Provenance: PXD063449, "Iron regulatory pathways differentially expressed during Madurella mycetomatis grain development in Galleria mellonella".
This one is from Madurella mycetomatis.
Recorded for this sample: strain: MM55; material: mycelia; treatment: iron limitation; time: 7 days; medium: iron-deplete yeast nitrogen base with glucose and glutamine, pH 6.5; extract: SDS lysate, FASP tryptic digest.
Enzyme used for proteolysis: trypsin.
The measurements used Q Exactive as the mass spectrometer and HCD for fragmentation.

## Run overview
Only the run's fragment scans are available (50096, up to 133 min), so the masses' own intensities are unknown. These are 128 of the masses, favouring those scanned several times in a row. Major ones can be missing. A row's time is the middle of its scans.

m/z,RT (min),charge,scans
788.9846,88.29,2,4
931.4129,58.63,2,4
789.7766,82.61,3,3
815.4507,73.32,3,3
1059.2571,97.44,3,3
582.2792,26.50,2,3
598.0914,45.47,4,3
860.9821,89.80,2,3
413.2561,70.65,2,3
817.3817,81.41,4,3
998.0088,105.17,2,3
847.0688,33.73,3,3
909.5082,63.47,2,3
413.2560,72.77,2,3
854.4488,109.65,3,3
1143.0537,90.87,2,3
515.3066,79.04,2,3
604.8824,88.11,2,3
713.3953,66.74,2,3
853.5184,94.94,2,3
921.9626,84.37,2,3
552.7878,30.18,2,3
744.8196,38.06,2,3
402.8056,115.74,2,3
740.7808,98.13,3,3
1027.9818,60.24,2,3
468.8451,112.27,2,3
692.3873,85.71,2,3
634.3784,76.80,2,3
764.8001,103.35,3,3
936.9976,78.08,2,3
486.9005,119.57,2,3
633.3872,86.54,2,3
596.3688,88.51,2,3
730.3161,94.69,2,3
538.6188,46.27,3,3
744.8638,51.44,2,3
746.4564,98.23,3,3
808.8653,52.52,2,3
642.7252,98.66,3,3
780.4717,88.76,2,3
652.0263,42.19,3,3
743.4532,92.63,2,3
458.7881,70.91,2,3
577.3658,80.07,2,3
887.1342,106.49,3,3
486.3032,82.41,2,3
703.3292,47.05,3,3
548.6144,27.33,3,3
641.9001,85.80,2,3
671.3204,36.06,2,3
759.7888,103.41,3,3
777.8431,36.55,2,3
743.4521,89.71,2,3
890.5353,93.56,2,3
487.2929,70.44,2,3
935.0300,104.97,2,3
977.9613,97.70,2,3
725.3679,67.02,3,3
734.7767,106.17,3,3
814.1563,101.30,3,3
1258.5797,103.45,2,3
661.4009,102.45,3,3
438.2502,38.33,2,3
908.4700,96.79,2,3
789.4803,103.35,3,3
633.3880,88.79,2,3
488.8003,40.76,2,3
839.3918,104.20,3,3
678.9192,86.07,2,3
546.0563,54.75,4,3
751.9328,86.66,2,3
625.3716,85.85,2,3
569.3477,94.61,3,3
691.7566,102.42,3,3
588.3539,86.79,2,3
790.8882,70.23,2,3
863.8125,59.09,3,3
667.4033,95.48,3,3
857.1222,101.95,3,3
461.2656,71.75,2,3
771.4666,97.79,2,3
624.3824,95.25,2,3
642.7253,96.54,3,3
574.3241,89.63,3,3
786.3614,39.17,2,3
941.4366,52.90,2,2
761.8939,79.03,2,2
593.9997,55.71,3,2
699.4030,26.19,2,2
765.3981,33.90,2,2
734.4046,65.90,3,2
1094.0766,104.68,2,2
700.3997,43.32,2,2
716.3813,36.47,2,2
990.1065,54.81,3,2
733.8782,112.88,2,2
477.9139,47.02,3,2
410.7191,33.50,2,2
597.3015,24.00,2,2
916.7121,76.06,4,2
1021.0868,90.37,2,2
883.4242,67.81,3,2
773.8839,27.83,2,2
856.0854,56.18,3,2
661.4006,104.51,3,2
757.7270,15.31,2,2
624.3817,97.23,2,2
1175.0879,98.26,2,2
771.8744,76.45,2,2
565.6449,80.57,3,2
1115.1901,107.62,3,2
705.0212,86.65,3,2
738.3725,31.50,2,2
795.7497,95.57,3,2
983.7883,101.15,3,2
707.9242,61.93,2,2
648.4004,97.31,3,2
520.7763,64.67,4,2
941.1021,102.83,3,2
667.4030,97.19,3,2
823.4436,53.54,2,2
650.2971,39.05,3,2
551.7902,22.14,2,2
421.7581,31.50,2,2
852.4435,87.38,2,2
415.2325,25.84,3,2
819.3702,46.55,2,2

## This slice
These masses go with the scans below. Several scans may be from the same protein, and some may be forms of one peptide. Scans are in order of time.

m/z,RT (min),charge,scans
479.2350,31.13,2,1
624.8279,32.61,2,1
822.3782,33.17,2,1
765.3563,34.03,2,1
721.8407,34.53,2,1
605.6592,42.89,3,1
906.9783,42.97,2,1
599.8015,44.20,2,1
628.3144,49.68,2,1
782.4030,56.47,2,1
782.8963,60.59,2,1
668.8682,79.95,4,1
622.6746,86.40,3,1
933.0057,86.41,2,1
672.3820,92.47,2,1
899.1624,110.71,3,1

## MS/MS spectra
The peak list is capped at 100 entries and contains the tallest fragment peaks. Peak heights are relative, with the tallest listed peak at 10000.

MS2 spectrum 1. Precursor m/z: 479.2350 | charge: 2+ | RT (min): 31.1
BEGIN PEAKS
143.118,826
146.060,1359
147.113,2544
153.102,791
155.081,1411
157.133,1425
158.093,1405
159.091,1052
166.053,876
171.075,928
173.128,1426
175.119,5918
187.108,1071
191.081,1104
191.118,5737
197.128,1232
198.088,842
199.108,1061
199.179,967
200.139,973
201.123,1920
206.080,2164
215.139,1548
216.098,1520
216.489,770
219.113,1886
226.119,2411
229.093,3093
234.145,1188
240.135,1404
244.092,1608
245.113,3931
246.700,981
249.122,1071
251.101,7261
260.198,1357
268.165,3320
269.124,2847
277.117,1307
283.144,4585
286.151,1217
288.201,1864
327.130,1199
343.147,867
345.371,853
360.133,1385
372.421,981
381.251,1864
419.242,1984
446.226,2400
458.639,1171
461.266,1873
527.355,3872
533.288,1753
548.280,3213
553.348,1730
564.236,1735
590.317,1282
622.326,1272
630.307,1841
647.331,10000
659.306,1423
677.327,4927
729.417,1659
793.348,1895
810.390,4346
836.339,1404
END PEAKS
Suggested sequence: FYNNMLR
Assignment confidence: 99%
Source protein: nitric oxide dioxygenase (MMYC01_207155, A0A175W1X2)
Fragment matches: y1 (175.119); y2 (288.201); y3 (419.242); y4 (533.288); y5 (647.331); y6 (810.390); y1-NH3 (158.093); y5-NH3 (630.307); a2 (283.144); internal NNM (360.133)

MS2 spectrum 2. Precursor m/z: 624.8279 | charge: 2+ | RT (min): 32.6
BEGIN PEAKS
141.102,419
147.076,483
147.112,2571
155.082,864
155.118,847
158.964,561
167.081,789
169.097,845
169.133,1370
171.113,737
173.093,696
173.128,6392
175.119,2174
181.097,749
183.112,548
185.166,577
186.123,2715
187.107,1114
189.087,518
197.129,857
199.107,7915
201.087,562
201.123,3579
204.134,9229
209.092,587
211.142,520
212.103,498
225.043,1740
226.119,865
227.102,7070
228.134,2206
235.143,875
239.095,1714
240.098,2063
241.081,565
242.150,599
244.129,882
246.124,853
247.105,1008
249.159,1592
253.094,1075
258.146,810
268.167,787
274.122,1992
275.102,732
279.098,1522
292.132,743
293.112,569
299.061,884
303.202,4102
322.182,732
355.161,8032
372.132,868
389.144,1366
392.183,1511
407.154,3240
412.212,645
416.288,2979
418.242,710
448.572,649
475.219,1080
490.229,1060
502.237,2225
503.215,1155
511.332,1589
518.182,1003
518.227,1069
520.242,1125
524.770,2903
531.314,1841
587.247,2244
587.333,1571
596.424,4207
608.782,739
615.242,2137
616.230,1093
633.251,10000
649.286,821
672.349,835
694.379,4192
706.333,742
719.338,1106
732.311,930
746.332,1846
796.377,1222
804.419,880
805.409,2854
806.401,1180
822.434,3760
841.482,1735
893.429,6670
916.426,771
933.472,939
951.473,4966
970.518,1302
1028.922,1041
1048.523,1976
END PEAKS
Suggested sequence: VTPEQYDIVGK
Assignment confidence: 99%
Source protein: nitric oxide dioxygenase (MMYC01_207155, A0A175W1X2)
Fragment matches: y1 (147.112); y2 (204.134); y3 (303.202); y4 (416.288); y5 (531.314); y6 (694.379); y7 (822.434); y8 (951.473); y9 (1048.523); y9++ (524.770); b2 (201.123); y2-H2O (186.123); y2-NH3 (187.107); y7-H2O (804.419); y7-NH3 (805.409); y8-H2O (933.472); b2-H2O (183.112); a2 (173.128); internal PEQ (355.161); internal YDI (392.183); internal QYD (407.154); internal PEQY (518.227); internal QYDI (520.242); internal PEQYD (633.251); internal PEQYDI (746.332)

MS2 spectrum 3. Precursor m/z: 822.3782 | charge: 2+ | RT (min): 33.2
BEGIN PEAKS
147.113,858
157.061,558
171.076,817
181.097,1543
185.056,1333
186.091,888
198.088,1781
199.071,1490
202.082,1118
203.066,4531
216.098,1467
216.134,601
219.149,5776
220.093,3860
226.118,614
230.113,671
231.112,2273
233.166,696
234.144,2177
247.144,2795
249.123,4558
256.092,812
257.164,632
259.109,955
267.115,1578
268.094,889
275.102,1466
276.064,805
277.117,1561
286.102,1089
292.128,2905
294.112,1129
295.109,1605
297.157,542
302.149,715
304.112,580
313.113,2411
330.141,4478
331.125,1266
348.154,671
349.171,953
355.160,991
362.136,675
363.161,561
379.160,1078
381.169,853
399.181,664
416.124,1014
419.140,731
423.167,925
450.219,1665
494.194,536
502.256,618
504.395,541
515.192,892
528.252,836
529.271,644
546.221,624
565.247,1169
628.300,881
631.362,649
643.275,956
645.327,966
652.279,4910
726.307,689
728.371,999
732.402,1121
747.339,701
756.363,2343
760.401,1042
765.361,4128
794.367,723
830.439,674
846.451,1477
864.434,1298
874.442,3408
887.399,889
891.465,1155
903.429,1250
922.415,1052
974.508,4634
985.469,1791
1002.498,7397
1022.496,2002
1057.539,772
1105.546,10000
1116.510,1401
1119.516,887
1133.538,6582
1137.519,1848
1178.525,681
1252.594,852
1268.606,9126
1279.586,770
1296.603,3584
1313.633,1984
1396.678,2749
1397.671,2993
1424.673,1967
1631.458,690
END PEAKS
Suggested sequence: VFIDRENQMYQSN
Assignment confidence: 99%
Source protein: nitric oxide dioxygenase (MMYC01_207155, A0A175W1X2)
Fragment matches: y2 (220.093); y3 (348.154); b2 (247.144); b5 (631.362); b6 (760.401); b7 (874.442); b8 (1002.498); b9 (1133.538); b10 (1296.603); b11 (1424.673); b12++ (756.363); y2-H2O (202.082); y2-NH3 (203.066); y3-H2O (330.141); y3-NH3 (331.125); y4-NH3 (494.194); b8-NH3 (985.469); b9-NH3 (1116.510); b10-NH3 (1279.586); b12-H2O++ (747.339); a2 (219.149); a6 (732.402); a7 (846.451); a8 (974.508); a9 (1105.546); a10 (1268.606); internal YQS (379.160); internal QMY (423.167); internal RENQ (528.252)

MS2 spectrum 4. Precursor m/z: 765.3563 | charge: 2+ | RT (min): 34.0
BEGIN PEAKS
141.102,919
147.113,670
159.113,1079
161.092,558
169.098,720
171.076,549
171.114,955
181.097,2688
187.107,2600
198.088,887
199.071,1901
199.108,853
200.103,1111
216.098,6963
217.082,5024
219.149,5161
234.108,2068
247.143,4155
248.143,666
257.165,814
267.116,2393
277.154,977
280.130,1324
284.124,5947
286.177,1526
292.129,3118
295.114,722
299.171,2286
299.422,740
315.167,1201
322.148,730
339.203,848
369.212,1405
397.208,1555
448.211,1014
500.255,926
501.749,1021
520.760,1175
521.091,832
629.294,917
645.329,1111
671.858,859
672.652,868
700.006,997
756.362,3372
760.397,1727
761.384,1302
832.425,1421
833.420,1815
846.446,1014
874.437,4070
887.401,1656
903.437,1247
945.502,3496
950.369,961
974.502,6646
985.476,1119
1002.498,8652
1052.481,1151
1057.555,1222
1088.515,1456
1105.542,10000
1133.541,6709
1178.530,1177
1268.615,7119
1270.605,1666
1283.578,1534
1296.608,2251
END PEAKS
Relative to scan 3, this peptide measures about 114.04 Da lighter. Recurring here: scan 3's b2, b6, b7, b8, b9 and b10. Moved by the same mass: scan 3's y3 to 234.108 (y2 here).
Suggested sequence: VFIDRENQMYQS
Assignment confidence: 99%
Source protein: nitric oxide dioxygenase (MMYC01_207155, A0A175W1X2)
Fragment matches: y2 (234.108); y10 (1283.578); b2 (247.143); b6 (760.397); b7 (874.437); b8 (1002.498); b8++ (501.749); b9 (1133.541); b10 (1296.608); y2-H2O (216.098); y2-NH3 (217.082); b8-NH3 (985.476); a2 (219.149); a7 (846.446); a8 (974.502); a9 (1105.542); a10 (1268.615)

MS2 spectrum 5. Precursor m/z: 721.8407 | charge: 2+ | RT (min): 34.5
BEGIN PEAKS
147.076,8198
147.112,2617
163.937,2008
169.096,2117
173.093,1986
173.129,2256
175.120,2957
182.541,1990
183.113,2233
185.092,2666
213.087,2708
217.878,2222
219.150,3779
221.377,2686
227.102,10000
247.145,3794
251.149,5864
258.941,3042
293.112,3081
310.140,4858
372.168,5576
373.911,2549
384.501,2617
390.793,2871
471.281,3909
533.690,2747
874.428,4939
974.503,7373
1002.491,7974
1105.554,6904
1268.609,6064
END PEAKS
Relative to scan 4, the neutral mass is about 87.03 Da lighter. Shared peaks include that scan's b2, b7 and b8. Shifted by that mass: scan 4's y2 to 147.076 (y1 here).
Suggested sequence: VFIDRENQMYQ
Assignment confidence: 99%
Source protein: nitric oxide dioxygenase (MMYC01_207155, A0A175W1X2)
Fragment matches: y1 (147.076); y2 (310.140); b2 (247.145); b7 (874.428); b8 (1002.491); y2-NH3 (293.112); a2 (219.150); a8 (974.503)

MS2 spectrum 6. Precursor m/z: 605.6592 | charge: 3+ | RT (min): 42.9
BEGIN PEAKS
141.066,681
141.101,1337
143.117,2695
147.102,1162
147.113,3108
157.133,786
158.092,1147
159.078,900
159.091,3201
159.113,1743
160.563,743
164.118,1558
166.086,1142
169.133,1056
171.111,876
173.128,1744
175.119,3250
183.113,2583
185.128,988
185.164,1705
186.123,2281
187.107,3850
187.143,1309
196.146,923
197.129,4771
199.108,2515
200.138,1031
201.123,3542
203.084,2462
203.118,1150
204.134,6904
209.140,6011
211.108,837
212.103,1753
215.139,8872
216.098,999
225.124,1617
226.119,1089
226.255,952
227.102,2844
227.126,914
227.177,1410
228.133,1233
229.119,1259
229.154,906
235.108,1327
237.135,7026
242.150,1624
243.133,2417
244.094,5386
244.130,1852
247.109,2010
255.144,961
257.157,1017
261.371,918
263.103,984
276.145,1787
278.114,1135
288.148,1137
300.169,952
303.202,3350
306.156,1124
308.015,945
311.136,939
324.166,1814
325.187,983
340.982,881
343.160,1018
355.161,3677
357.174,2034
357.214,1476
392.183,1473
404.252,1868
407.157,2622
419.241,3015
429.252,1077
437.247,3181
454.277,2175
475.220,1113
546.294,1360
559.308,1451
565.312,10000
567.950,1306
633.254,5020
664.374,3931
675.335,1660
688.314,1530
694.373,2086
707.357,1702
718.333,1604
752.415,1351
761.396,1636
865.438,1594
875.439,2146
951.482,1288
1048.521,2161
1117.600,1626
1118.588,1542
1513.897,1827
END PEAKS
Suggested sequence: HVSLQVTPEQYDIVGK with an M+2 precursor
Assignment confidence: 99%
Source protein: nitric oxide dioxygenase (MMYC01_207155, A0A175W1X2)
Fragment matches: y1 (147.113); y2 (204.134); y3 (303.202); y6 (694.373); y8 (951.482); y9 (1048.521); b2 (237.135); b3 (324.166); b4 (437.247); b5 (565.312); b6 (664.374); y2-H2O (186.123); y2-NH3 (187.107); y5-H2O++ (257.157); b3-H2O (306.156); b4-H2O (419.241); a2 (209.140); internal PEQ (355.161); internal YDI (392.183); internal QYD (407.157); internal PEQYD (633.254)

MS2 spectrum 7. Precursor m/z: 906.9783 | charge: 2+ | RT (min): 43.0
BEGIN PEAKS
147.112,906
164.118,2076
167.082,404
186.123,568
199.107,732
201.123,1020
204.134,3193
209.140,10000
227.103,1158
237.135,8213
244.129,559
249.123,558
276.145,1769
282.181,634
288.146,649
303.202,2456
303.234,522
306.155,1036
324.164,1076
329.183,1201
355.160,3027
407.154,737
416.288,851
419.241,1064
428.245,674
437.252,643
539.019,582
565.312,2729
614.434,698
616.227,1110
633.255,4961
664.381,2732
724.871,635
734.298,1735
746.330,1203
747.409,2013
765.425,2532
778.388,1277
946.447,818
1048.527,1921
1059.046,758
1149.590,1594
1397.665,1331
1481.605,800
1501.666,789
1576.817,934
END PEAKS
Relative to scan 2, the neutral mass is about 564.30 Da heavier. The peaks in common include that scan's y1, y2, y3, y4 and y9. Moved by the same mass: that scan's b2 to 765.425 (b7 here).
Suggested sequence: HVSLQVTPEQYDIVGK
Assignment confidence: 99%
Source protein: nitric oxide dioxygenase (MMYC01_207155, A0A175W1X2)
Fragment matches: y1 (147.112); y2 (204.134); y3 (303.202); y4 (416.288); y9 (1048.527); y10 (1149.590); y14 (1576.817); b2 (237.135); b3 (324.164); b4 (437.252); b5 (565.312); b6 (664.381); b7 (765.425); b12 (1397.665); y2-H2O (186.123); b3-H2O (306.155); b4-H2O (419.241); b7-H2O (747.409); a2 (209.140); internal TP (199.107); internal SL (201.123); internal PE (227.103); internal SLQ (329.183); internal PEQ (355.160); internal QYD (407.154); internal PEQYD (633.255); internal PEQYDI (746.330)

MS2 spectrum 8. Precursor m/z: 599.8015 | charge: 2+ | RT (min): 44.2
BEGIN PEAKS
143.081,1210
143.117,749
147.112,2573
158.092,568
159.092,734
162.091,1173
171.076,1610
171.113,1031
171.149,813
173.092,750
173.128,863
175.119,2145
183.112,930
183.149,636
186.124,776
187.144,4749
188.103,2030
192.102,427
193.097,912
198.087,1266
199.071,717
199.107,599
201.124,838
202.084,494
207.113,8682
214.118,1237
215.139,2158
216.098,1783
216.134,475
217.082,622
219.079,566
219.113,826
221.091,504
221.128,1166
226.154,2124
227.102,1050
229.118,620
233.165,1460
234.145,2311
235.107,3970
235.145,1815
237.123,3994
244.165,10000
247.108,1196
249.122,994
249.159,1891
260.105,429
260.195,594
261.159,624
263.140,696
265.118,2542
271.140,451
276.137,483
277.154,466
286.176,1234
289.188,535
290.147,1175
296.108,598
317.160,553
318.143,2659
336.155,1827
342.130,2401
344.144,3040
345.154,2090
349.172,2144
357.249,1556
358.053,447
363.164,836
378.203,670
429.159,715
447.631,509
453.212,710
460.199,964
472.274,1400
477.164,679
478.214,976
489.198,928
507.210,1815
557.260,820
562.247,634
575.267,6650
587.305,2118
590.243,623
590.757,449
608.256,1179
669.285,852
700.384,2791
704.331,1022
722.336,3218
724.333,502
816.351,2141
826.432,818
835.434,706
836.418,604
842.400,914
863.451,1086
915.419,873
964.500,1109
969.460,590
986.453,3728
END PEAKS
Suggested sequence: YATYIDDLPK
Assignment confidence: 99%
Source protein: nitric oxide dioxygenase (MMYC01_207155, A0A175W1X2)
Fragment matches: y1 (147.112); y2 (244.165); y3 (357.249); y4 (472.274); y5 (587.305); y6 (700.384); y7 (863.451); y8 (964.500); b2 (235.107); b3 (336.155); y2-H2O (226.154); b3-H2O (318.143); a2 (207.113); internal IDD (344.144); internal TYI (378.203); internal YIDD (507.210)

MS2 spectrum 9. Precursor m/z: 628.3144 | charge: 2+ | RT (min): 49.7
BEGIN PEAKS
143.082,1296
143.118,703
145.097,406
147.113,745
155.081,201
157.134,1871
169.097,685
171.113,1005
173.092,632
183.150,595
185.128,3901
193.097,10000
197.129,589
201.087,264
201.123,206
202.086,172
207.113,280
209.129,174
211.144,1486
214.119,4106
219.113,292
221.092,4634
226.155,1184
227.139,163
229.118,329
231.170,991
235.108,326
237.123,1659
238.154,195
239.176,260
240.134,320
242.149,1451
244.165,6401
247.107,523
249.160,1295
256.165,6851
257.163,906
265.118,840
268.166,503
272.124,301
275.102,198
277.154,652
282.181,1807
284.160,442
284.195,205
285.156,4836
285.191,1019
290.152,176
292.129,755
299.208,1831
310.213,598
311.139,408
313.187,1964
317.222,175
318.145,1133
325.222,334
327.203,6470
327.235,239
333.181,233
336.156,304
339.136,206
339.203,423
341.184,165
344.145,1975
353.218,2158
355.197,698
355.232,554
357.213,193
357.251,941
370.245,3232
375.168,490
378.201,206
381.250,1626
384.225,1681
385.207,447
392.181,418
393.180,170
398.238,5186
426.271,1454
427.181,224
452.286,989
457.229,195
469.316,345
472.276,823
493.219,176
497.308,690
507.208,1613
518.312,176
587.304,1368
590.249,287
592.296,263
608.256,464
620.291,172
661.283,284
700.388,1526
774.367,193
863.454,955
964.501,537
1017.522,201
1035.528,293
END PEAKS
Compared with scan 8, this peptide measures about 57.03 Da heavier. Recurring here: scan 8's y1, y2, y3, y4, y5, y6, y7 and y8. Moved by the same mass: scan 8's b2 to 292.129 (b3 here), b3 to 393.180 (b4 here).
Suggested sequence: GYATYIDDLPK
Assignment confidence: 99%
Source protein: nitric oxide dioxygenase (MMYC01_207155, A0A175W1X2)
Fragment matches: y1 (147.113); y2 (244.165); y3 (357.251); y4 (472.276); y5 (587.304); y6 (700.388); y7 (863.454); y8 (964.501); y9 (1035.528); b2 (221.092); b3 (292.129); b4 (393.180); y2-H2O (226.155); y2-NH3 (227.139); y9-H2O (1017.522); b4-H2O (375.168); a2 (193.097); internal YAT-H2O (318.145); internal YAT (336.156); internal IDD (344.145); internal TYI (378.201); internal YID (392.181); internal IDDL (457.229); internal YIDD (507.208)

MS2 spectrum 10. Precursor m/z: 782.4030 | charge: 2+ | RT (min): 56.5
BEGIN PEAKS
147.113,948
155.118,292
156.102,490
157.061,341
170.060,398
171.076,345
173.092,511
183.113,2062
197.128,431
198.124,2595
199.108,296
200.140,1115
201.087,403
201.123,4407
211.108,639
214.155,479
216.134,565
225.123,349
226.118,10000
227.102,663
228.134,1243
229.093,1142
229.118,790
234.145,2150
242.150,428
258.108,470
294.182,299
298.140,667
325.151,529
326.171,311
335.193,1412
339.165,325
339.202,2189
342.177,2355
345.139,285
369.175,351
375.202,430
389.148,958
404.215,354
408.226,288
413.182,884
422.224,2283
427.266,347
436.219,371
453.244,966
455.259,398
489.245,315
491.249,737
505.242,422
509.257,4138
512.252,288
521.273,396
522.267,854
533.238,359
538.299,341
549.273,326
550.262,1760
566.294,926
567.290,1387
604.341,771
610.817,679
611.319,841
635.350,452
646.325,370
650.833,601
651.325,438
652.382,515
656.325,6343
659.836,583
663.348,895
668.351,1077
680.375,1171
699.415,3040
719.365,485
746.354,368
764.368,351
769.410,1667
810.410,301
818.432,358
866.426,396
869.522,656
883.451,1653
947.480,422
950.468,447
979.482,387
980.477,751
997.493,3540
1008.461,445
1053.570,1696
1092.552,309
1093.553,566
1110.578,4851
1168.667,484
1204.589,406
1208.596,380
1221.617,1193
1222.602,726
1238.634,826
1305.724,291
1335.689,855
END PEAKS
Suggested sequence: EVPQLNNIFSSTSK
Assignment confidence: 99%
Source protein: nitric oxide dioxygenase (MMYC01_207155, A0A175W1X2)
Fragment matches: y1 (147.113); y2 (234.145); y3 (335.193); y4 (422.224); y5 (509.257); y6 (656.325); y7 (769.410); y8 (883.451); y9 (997.493); y10 (1110.578); y11 (1238.634); y12 (1335.689); y12++ (668.351); b2 (229.118); b3 (326.171); y2-H2O (216.134); y4-H2O (404.215); y5-H2O (491.249); y8-NH3 (866.426); y9-H2O (979.482); y9-NH3 (980.477); y10-NH3 (1093.553); y11-NH3 (1221.617); y11-H2O++ (610.817); y12-NH3++ (659.836); b2-H2O (211.108); b4-H2O (436.219); b6-H2O (663.348); a2 (201.123); internal VP (197.128); internal PQ-CO (198.124); internal LN-CO (200.140); internal QL-CO (214.155); internal PQ (226.118); internal LN (228.134); internal NN (229.093); internal QL (242.150); internal PQL (339.202); internal LNN (342.177); internal NIF (375.202); internal PQLN (453.244); internal LNNI (455.259); internal NNIF (489.245); internal PQLNN (567.290); internal PQLNNI (680.375); y11-H2O++ isotope (611.319)

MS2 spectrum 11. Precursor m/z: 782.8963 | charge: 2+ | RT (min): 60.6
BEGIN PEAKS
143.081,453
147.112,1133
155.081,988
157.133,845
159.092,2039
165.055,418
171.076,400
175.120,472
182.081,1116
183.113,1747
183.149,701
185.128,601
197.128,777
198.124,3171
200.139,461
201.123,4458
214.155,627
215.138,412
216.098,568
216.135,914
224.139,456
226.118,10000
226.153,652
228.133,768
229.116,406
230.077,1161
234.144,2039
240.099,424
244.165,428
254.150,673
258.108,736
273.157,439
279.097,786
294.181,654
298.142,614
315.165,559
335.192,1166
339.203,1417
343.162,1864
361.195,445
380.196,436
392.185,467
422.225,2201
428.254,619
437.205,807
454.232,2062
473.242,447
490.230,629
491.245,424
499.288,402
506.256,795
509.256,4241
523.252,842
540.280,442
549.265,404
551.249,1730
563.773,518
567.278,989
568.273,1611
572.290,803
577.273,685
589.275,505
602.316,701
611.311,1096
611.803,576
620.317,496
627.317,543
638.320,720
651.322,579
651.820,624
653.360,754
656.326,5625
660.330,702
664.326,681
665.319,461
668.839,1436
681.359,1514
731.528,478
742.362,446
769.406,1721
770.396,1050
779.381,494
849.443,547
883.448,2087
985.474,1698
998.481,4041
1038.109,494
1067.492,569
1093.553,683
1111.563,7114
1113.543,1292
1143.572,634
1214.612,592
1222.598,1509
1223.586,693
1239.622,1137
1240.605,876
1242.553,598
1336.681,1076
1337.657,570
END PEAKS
Against scan 10, the neutral mass is about 0.99 Da heavier. Recurring here: scan 10's y1, y2, y3, y4, y5, y6, y7 and y8. Shifted by that mass, divided by the ion's charge: that scan's y9 to 998.481, y10 to 1111.563, y11 to 1239.622, y12 to 1336.681, y12++ to 668.839.
Suggested sequence: EVPQLN(deam)NIFSSTSK
Assignment confidence: 98%
Source protein: nitric oxide dioxygenase (MMYC01_207155, A0A175W1X2)
Fragment matches: y1 (147.112); y2 (234.144); y3 (335.192); y4 (422.225); y5 (509.256); y6 (656.326); y7 (769.406); y8 (883.448); y9 (998.481); y10 (1111.563); y11 (1239.622); y11++ (620.317); y12 (1336.681); y12++ (668.839); b2 (229.116); b4 (454.232); b10 (1143.572); y2-H2O (216.135); y5-H2O (491.245); y6-H2O (638.320); y10-H2O (1093.553); y11-NH3 (1222.598); y11-H2O++ (611.311); y11-NH3++ (611.803); y12-NH3++ (660.330); b4-NH3 (437.205); b6-H2O (664.326); b6-NH3 (665.319); a2 (201.123); internal VP (197.128); internal PQ-CO (198.124); internal NI-CO (200.139); internal PQ (226.118); internal NI (228.133); internal N(deam)N (230.077); internal PQL (339.203); internal LN(deam)N (343.162); internal N(deam)NIF (490.230); internal PQLN(deam)N (568.273); internal PQLN(deam)NI (681.359)

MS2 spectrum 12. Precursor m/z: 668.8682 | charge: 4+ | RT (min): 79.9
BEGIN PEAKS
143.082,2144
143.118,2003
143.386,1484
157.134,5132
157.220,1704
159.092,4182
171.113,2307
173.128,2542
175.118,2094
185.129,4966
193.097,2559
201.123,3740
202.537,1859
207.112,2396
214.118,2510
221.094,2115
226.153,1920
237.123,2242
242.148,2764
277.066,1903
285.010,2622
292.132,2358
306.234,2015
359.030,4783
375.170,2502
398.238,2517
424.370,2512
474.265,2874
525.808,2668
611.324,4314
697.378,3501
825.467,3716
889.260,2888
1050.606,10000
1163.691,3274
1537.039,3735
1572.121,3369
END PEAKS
Suggested sequence: ALAAAVLGYATYIDDLPKLTHAVER with an M+1 precursor
Assignment confidence: 90%
Source protein: nitric oxide dioxygenase (MMYC01_207155, A0A175W1X2)
Fragment matches: y1 (175.118); y4 (474.265); y5 (611.324); y7 (825.467); y9 (1050.606); y9++ (525.808); y10 (1163.691); y12++ (697.378); b2 (185.129); b5 (398.238); a2 (157.134); internal AA (143.082); internal AV-CO (143.118); internal AV (171.113); internal GY-CO (193.097); internal AAA (214.118); internal GY (221.094); internal PK (226.153); internal AAV (242.148); internal GYA (292.132)

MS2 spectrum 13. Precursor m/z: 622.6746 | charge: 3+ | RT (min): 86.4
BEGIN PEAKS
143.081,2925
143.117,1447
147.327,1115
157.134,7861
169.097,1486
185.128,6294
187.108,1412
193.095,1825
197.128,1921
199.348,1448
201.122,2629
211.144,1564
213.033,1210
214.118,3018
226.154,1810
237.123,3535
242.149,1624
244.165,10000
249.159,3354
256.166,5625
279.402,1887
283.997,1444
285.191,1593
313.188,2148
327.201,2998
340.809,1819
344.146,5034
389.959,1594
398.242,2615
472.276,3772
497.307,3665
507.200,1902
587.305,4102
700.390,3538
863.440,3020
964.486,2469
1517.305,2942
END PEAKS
Suggested sequence: ALAAAVLGYATYIDDLPK with an M+1 precursor
Assignment confidence: 99%
Source protein: nitric oxide dioxygenase (MMYC01_207155, A0A175W1X2)
Fragment matches: y2 (244.165); y4 (472.276); y5 (587.305); y6 (700.390); y7 (863.440); y8 (964.486); b2 (185.128); b3 (256.166); b4 (327.201); b5 (398.242); b6 (497.307); y2-H2O (226.154); a2 (157.134); internal AA (143.081); internal LP (211.144); internal AAA (214.118); internal AAV (242.149); internal AAAV (313.188); internal IDD (344.146)

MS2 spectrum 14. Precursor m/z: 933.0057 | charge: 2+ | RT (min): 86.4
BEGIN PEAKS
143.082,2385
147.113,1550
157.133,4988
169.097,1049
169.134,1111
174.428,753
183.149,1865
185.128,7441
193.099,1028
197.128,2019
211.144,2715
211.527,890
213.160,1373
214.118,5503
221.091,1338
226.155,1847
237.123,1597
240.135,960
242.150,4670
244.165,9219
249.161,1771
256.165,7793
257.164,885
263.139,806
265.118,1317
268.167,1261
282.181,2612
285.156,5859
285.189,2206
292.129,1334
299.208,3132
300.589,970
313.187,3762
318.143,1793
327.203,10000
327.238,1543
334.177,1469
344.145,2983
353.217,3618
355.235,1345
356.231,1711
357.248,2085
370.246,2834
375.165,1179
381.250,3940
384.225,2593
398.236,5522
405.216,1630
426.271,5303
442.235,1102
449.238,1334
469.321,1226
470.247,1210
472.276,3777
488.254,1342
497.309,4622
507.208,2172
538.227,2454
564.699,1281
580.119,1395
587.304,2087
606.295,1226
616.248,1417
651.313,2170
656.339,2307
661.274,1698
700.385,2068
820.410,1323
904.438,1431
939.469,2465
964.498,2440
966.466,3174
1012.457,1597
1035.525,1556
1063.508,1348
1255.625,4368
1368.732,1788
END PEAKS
Against scan 9, the neutral mass is about 609.38 Da heavier. The peaks in common include that scan's y1, y2, y3, y4, y5, y6, y8 and y9.
Suggested sequence: ALAAAVLGYATYIDDLPK
Assignment confidence: 99%
Source protein: nitric oxide dioxygenase (MMYC01_207155, A0A175W1X2)
Fragment matches: y1 (147.113); y2 (244.165); y3 (357.248); y4 (472.276); y5 (587.304); y6 (700.385); y8 (964.498); y9 (1035.525); y11 (1255.625); b2 (185.128); b3 (256.165); b4 (327.203); b5 (398.236); b6 (497.309); y2-H2O (226.155); a2 (157.133); a4 (299.208); a5 (370.246); internal AAA (214.118); internal AAV (242.150); internal GYA (292.129); internal AAAV (313.187); internal LGY (334.177); internal IDD (344.145); internal AAVL (355.235); internal LGYA (405.216); internal ATYI (449.238); internal YIDD (507.208)

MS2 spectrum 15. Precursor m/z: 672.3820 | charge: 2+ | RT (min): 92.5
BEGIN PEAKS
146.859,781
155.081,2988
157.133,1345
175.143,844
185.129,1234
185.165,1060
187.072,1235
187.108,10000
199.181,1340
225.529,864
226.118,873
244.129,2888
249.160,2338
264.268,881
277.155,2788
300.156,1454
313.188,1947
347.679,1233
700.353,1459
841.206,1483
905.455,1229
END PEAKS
Suggested sequence: YLIQAIGEVLGPA
Assignment confidence: 85%
Source protein: nitric oxide dioxygenase (MMYC01_207155, A0A175W1X2)
Fragment matches: y2 (187.108); y3 (244.129); b2 (277.155); y3-H2O (226.118); a2 (249.160); internal GP (155.081); internal AI-CO (157.133); internal AI (185.129); internal GE (187.072); internal IGE (300.156); internal IQA (313.188)

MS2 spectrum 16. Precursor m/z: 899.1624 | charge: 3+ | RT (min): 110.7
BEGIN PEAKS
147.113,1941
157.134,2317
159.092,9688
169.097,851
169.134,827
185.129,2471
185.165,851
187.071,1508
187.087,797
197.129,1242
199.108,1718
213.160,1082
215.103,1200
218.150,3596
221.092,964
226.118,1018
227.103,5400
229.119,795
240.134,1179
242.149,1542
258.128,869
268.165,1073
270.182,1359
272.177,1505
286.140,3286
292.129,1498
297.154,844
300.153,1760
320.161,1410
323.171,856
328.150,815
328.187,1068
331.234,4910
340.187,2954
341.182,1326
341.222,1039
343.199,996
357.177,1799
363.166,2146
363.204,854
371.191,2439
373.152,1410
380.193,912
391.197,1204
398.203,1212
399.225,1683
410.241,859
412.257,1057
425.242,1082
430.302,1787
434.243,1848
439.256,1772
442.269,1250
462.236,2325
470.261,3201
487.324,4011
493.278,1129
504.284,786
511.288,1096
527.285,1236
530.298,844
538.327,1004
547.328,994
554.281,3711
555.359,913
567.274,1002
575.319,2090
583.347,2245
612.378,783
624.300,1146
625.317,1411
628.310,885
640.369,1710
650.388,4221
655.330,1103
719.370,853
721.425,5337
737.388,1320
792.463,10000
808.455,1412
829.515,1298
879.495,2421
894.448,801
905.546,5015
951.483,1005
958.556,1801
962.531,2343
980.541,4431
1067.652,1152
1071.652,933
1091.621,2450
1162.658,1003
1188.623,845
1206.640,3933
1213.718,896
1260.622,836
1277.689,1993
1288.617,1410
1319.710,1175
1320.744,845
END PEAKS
Suggested sequence: AIGEVLGPAATPEIVDAWIAAYGVLAK
Assignment confidence: 99%
Source protein: nitric oxide dioxygenase (MMYC01_207155, A0A175W1X2)
Fragment matches: y1 (147.113); y2 (218.150); y3 (331.234); y4 (430.302); y5 (487.324); y6 (650.388); y7 (721.425); y8 (792.463); y9 (905.546); y10 (1091.621); y11 (1162.658); y12 (1277.689); b2 (185.129); b3 (242.149); b4 (371.191); b5 (470.261); b6 (583.347); b7 (640.369); b9 (808.455); b10 (879.495); b11 (980.541); b13 (1206.640); b14 (1319.710); b11-H2O (962.531); b13-H2O (1188.623); a2 (157.134); a4 (343.199); a5 (442.269); internal PA (169.097); internal VL-CO (185.165); internal GE (187.071); internal TP (199.108); internal VL (213.160); internal VD (215.103); internal YG (221.092); internal GPA (226.118); internal PE (227.103); internal EV (229.119); internal PAA (240.134); internal LGP (268.165); internal VLG (270.182); internal GEV (286.140); internal AYG (292.129); internal GPAA (297.154); internal YGV (320.161); internal TPE (328.150); internal IVD (328.187); internal PEI (340.187); internal PAAT (341.182); internal AAYG (363.166); internal DAW (373.152); internal AYGV (391.197); internal IGEV (399.225); internal PEIV (439.256); internal PEIVD (554.281); internal PAATPE (567.274); internal PEIVDA (625.317); W immonium (159.092)

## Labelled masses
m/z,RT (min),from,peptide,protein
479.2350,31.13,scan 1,FYNNMLR,nitric oxide dioxygenase (A0A175W1X2)
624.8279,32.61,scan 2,VTPEQYDIVGK,nitric oxide dioxygenase (A0A175W1X2)
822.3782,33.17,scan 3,VFIDRENQMYQSN,nitric oxide dioxygenase (A0A175W1X2)
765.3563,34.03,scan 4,VFIDRENQMYQS,nitric oxide dioxygenase (A0A175W1X2)
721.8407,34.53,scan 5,VFIDRENQMYQ,nitric oxide dioxygenase (A0A175W1X2)
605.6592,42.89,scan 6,HVSLQVTPEQYDIVGK with an M+2 precursor,nitric oxide dioxygenase (A0A175W1X2)
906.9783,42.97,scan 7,HVSLQVTPEQYDIVGK,nitric oxide dioxygenase (A0A175W1X2)
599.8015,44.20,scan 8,YATYIDDLPK,nitric oxide dioxygenase (A0A175W1X2)
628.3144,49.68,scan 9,GYATYIDDLPK,nitric oxide dioxygenase (A0A175W1X2)
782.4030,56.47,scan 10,EVPQLNNIFSSTSK,nitric oxide dioxygenase (A0A175W1X2)
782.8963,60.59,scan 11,EVPQLN(deam)NIFSSTSK,nitric oxide dioxygenase (A0A175W1X2)
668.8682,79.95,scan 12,ALAAAVLGYATYIDDLPKLTHAVER with an M+1 precursor,nitric oxide dioxygenase (A0A175W1X2)
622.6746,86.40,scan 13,ALAAAVLGYATYIDDLPK with an M+1 precursor,nitric oxide dioxygenase (A0A175W1X2)
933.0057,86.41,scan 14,ALAAAVLGYATYIDDLPK,nitric oxide dioxygenase (A0A175W1X2)
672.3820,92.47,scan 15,YLIQAIGEVLGPA,nitric oxide dioxygenase (A0A175W1X2)
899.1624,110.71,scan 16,AIGEVLGPAATPEIVDAWIAAYGVLAK,nitric oxide dioxygenase (A0A175W1X2)

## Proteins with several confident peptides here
- Scans 1, 2, 3, 4, 5, 6, 7, 8, 9, 10, 11, 12, 13, 14, 15 and 16: 13 peptides of nitric oxide dioxygenase (MMYC01_207155, A0A175W1X2). These scans cover residues 31-51, 59-83 and 88-147 of its 426 residues.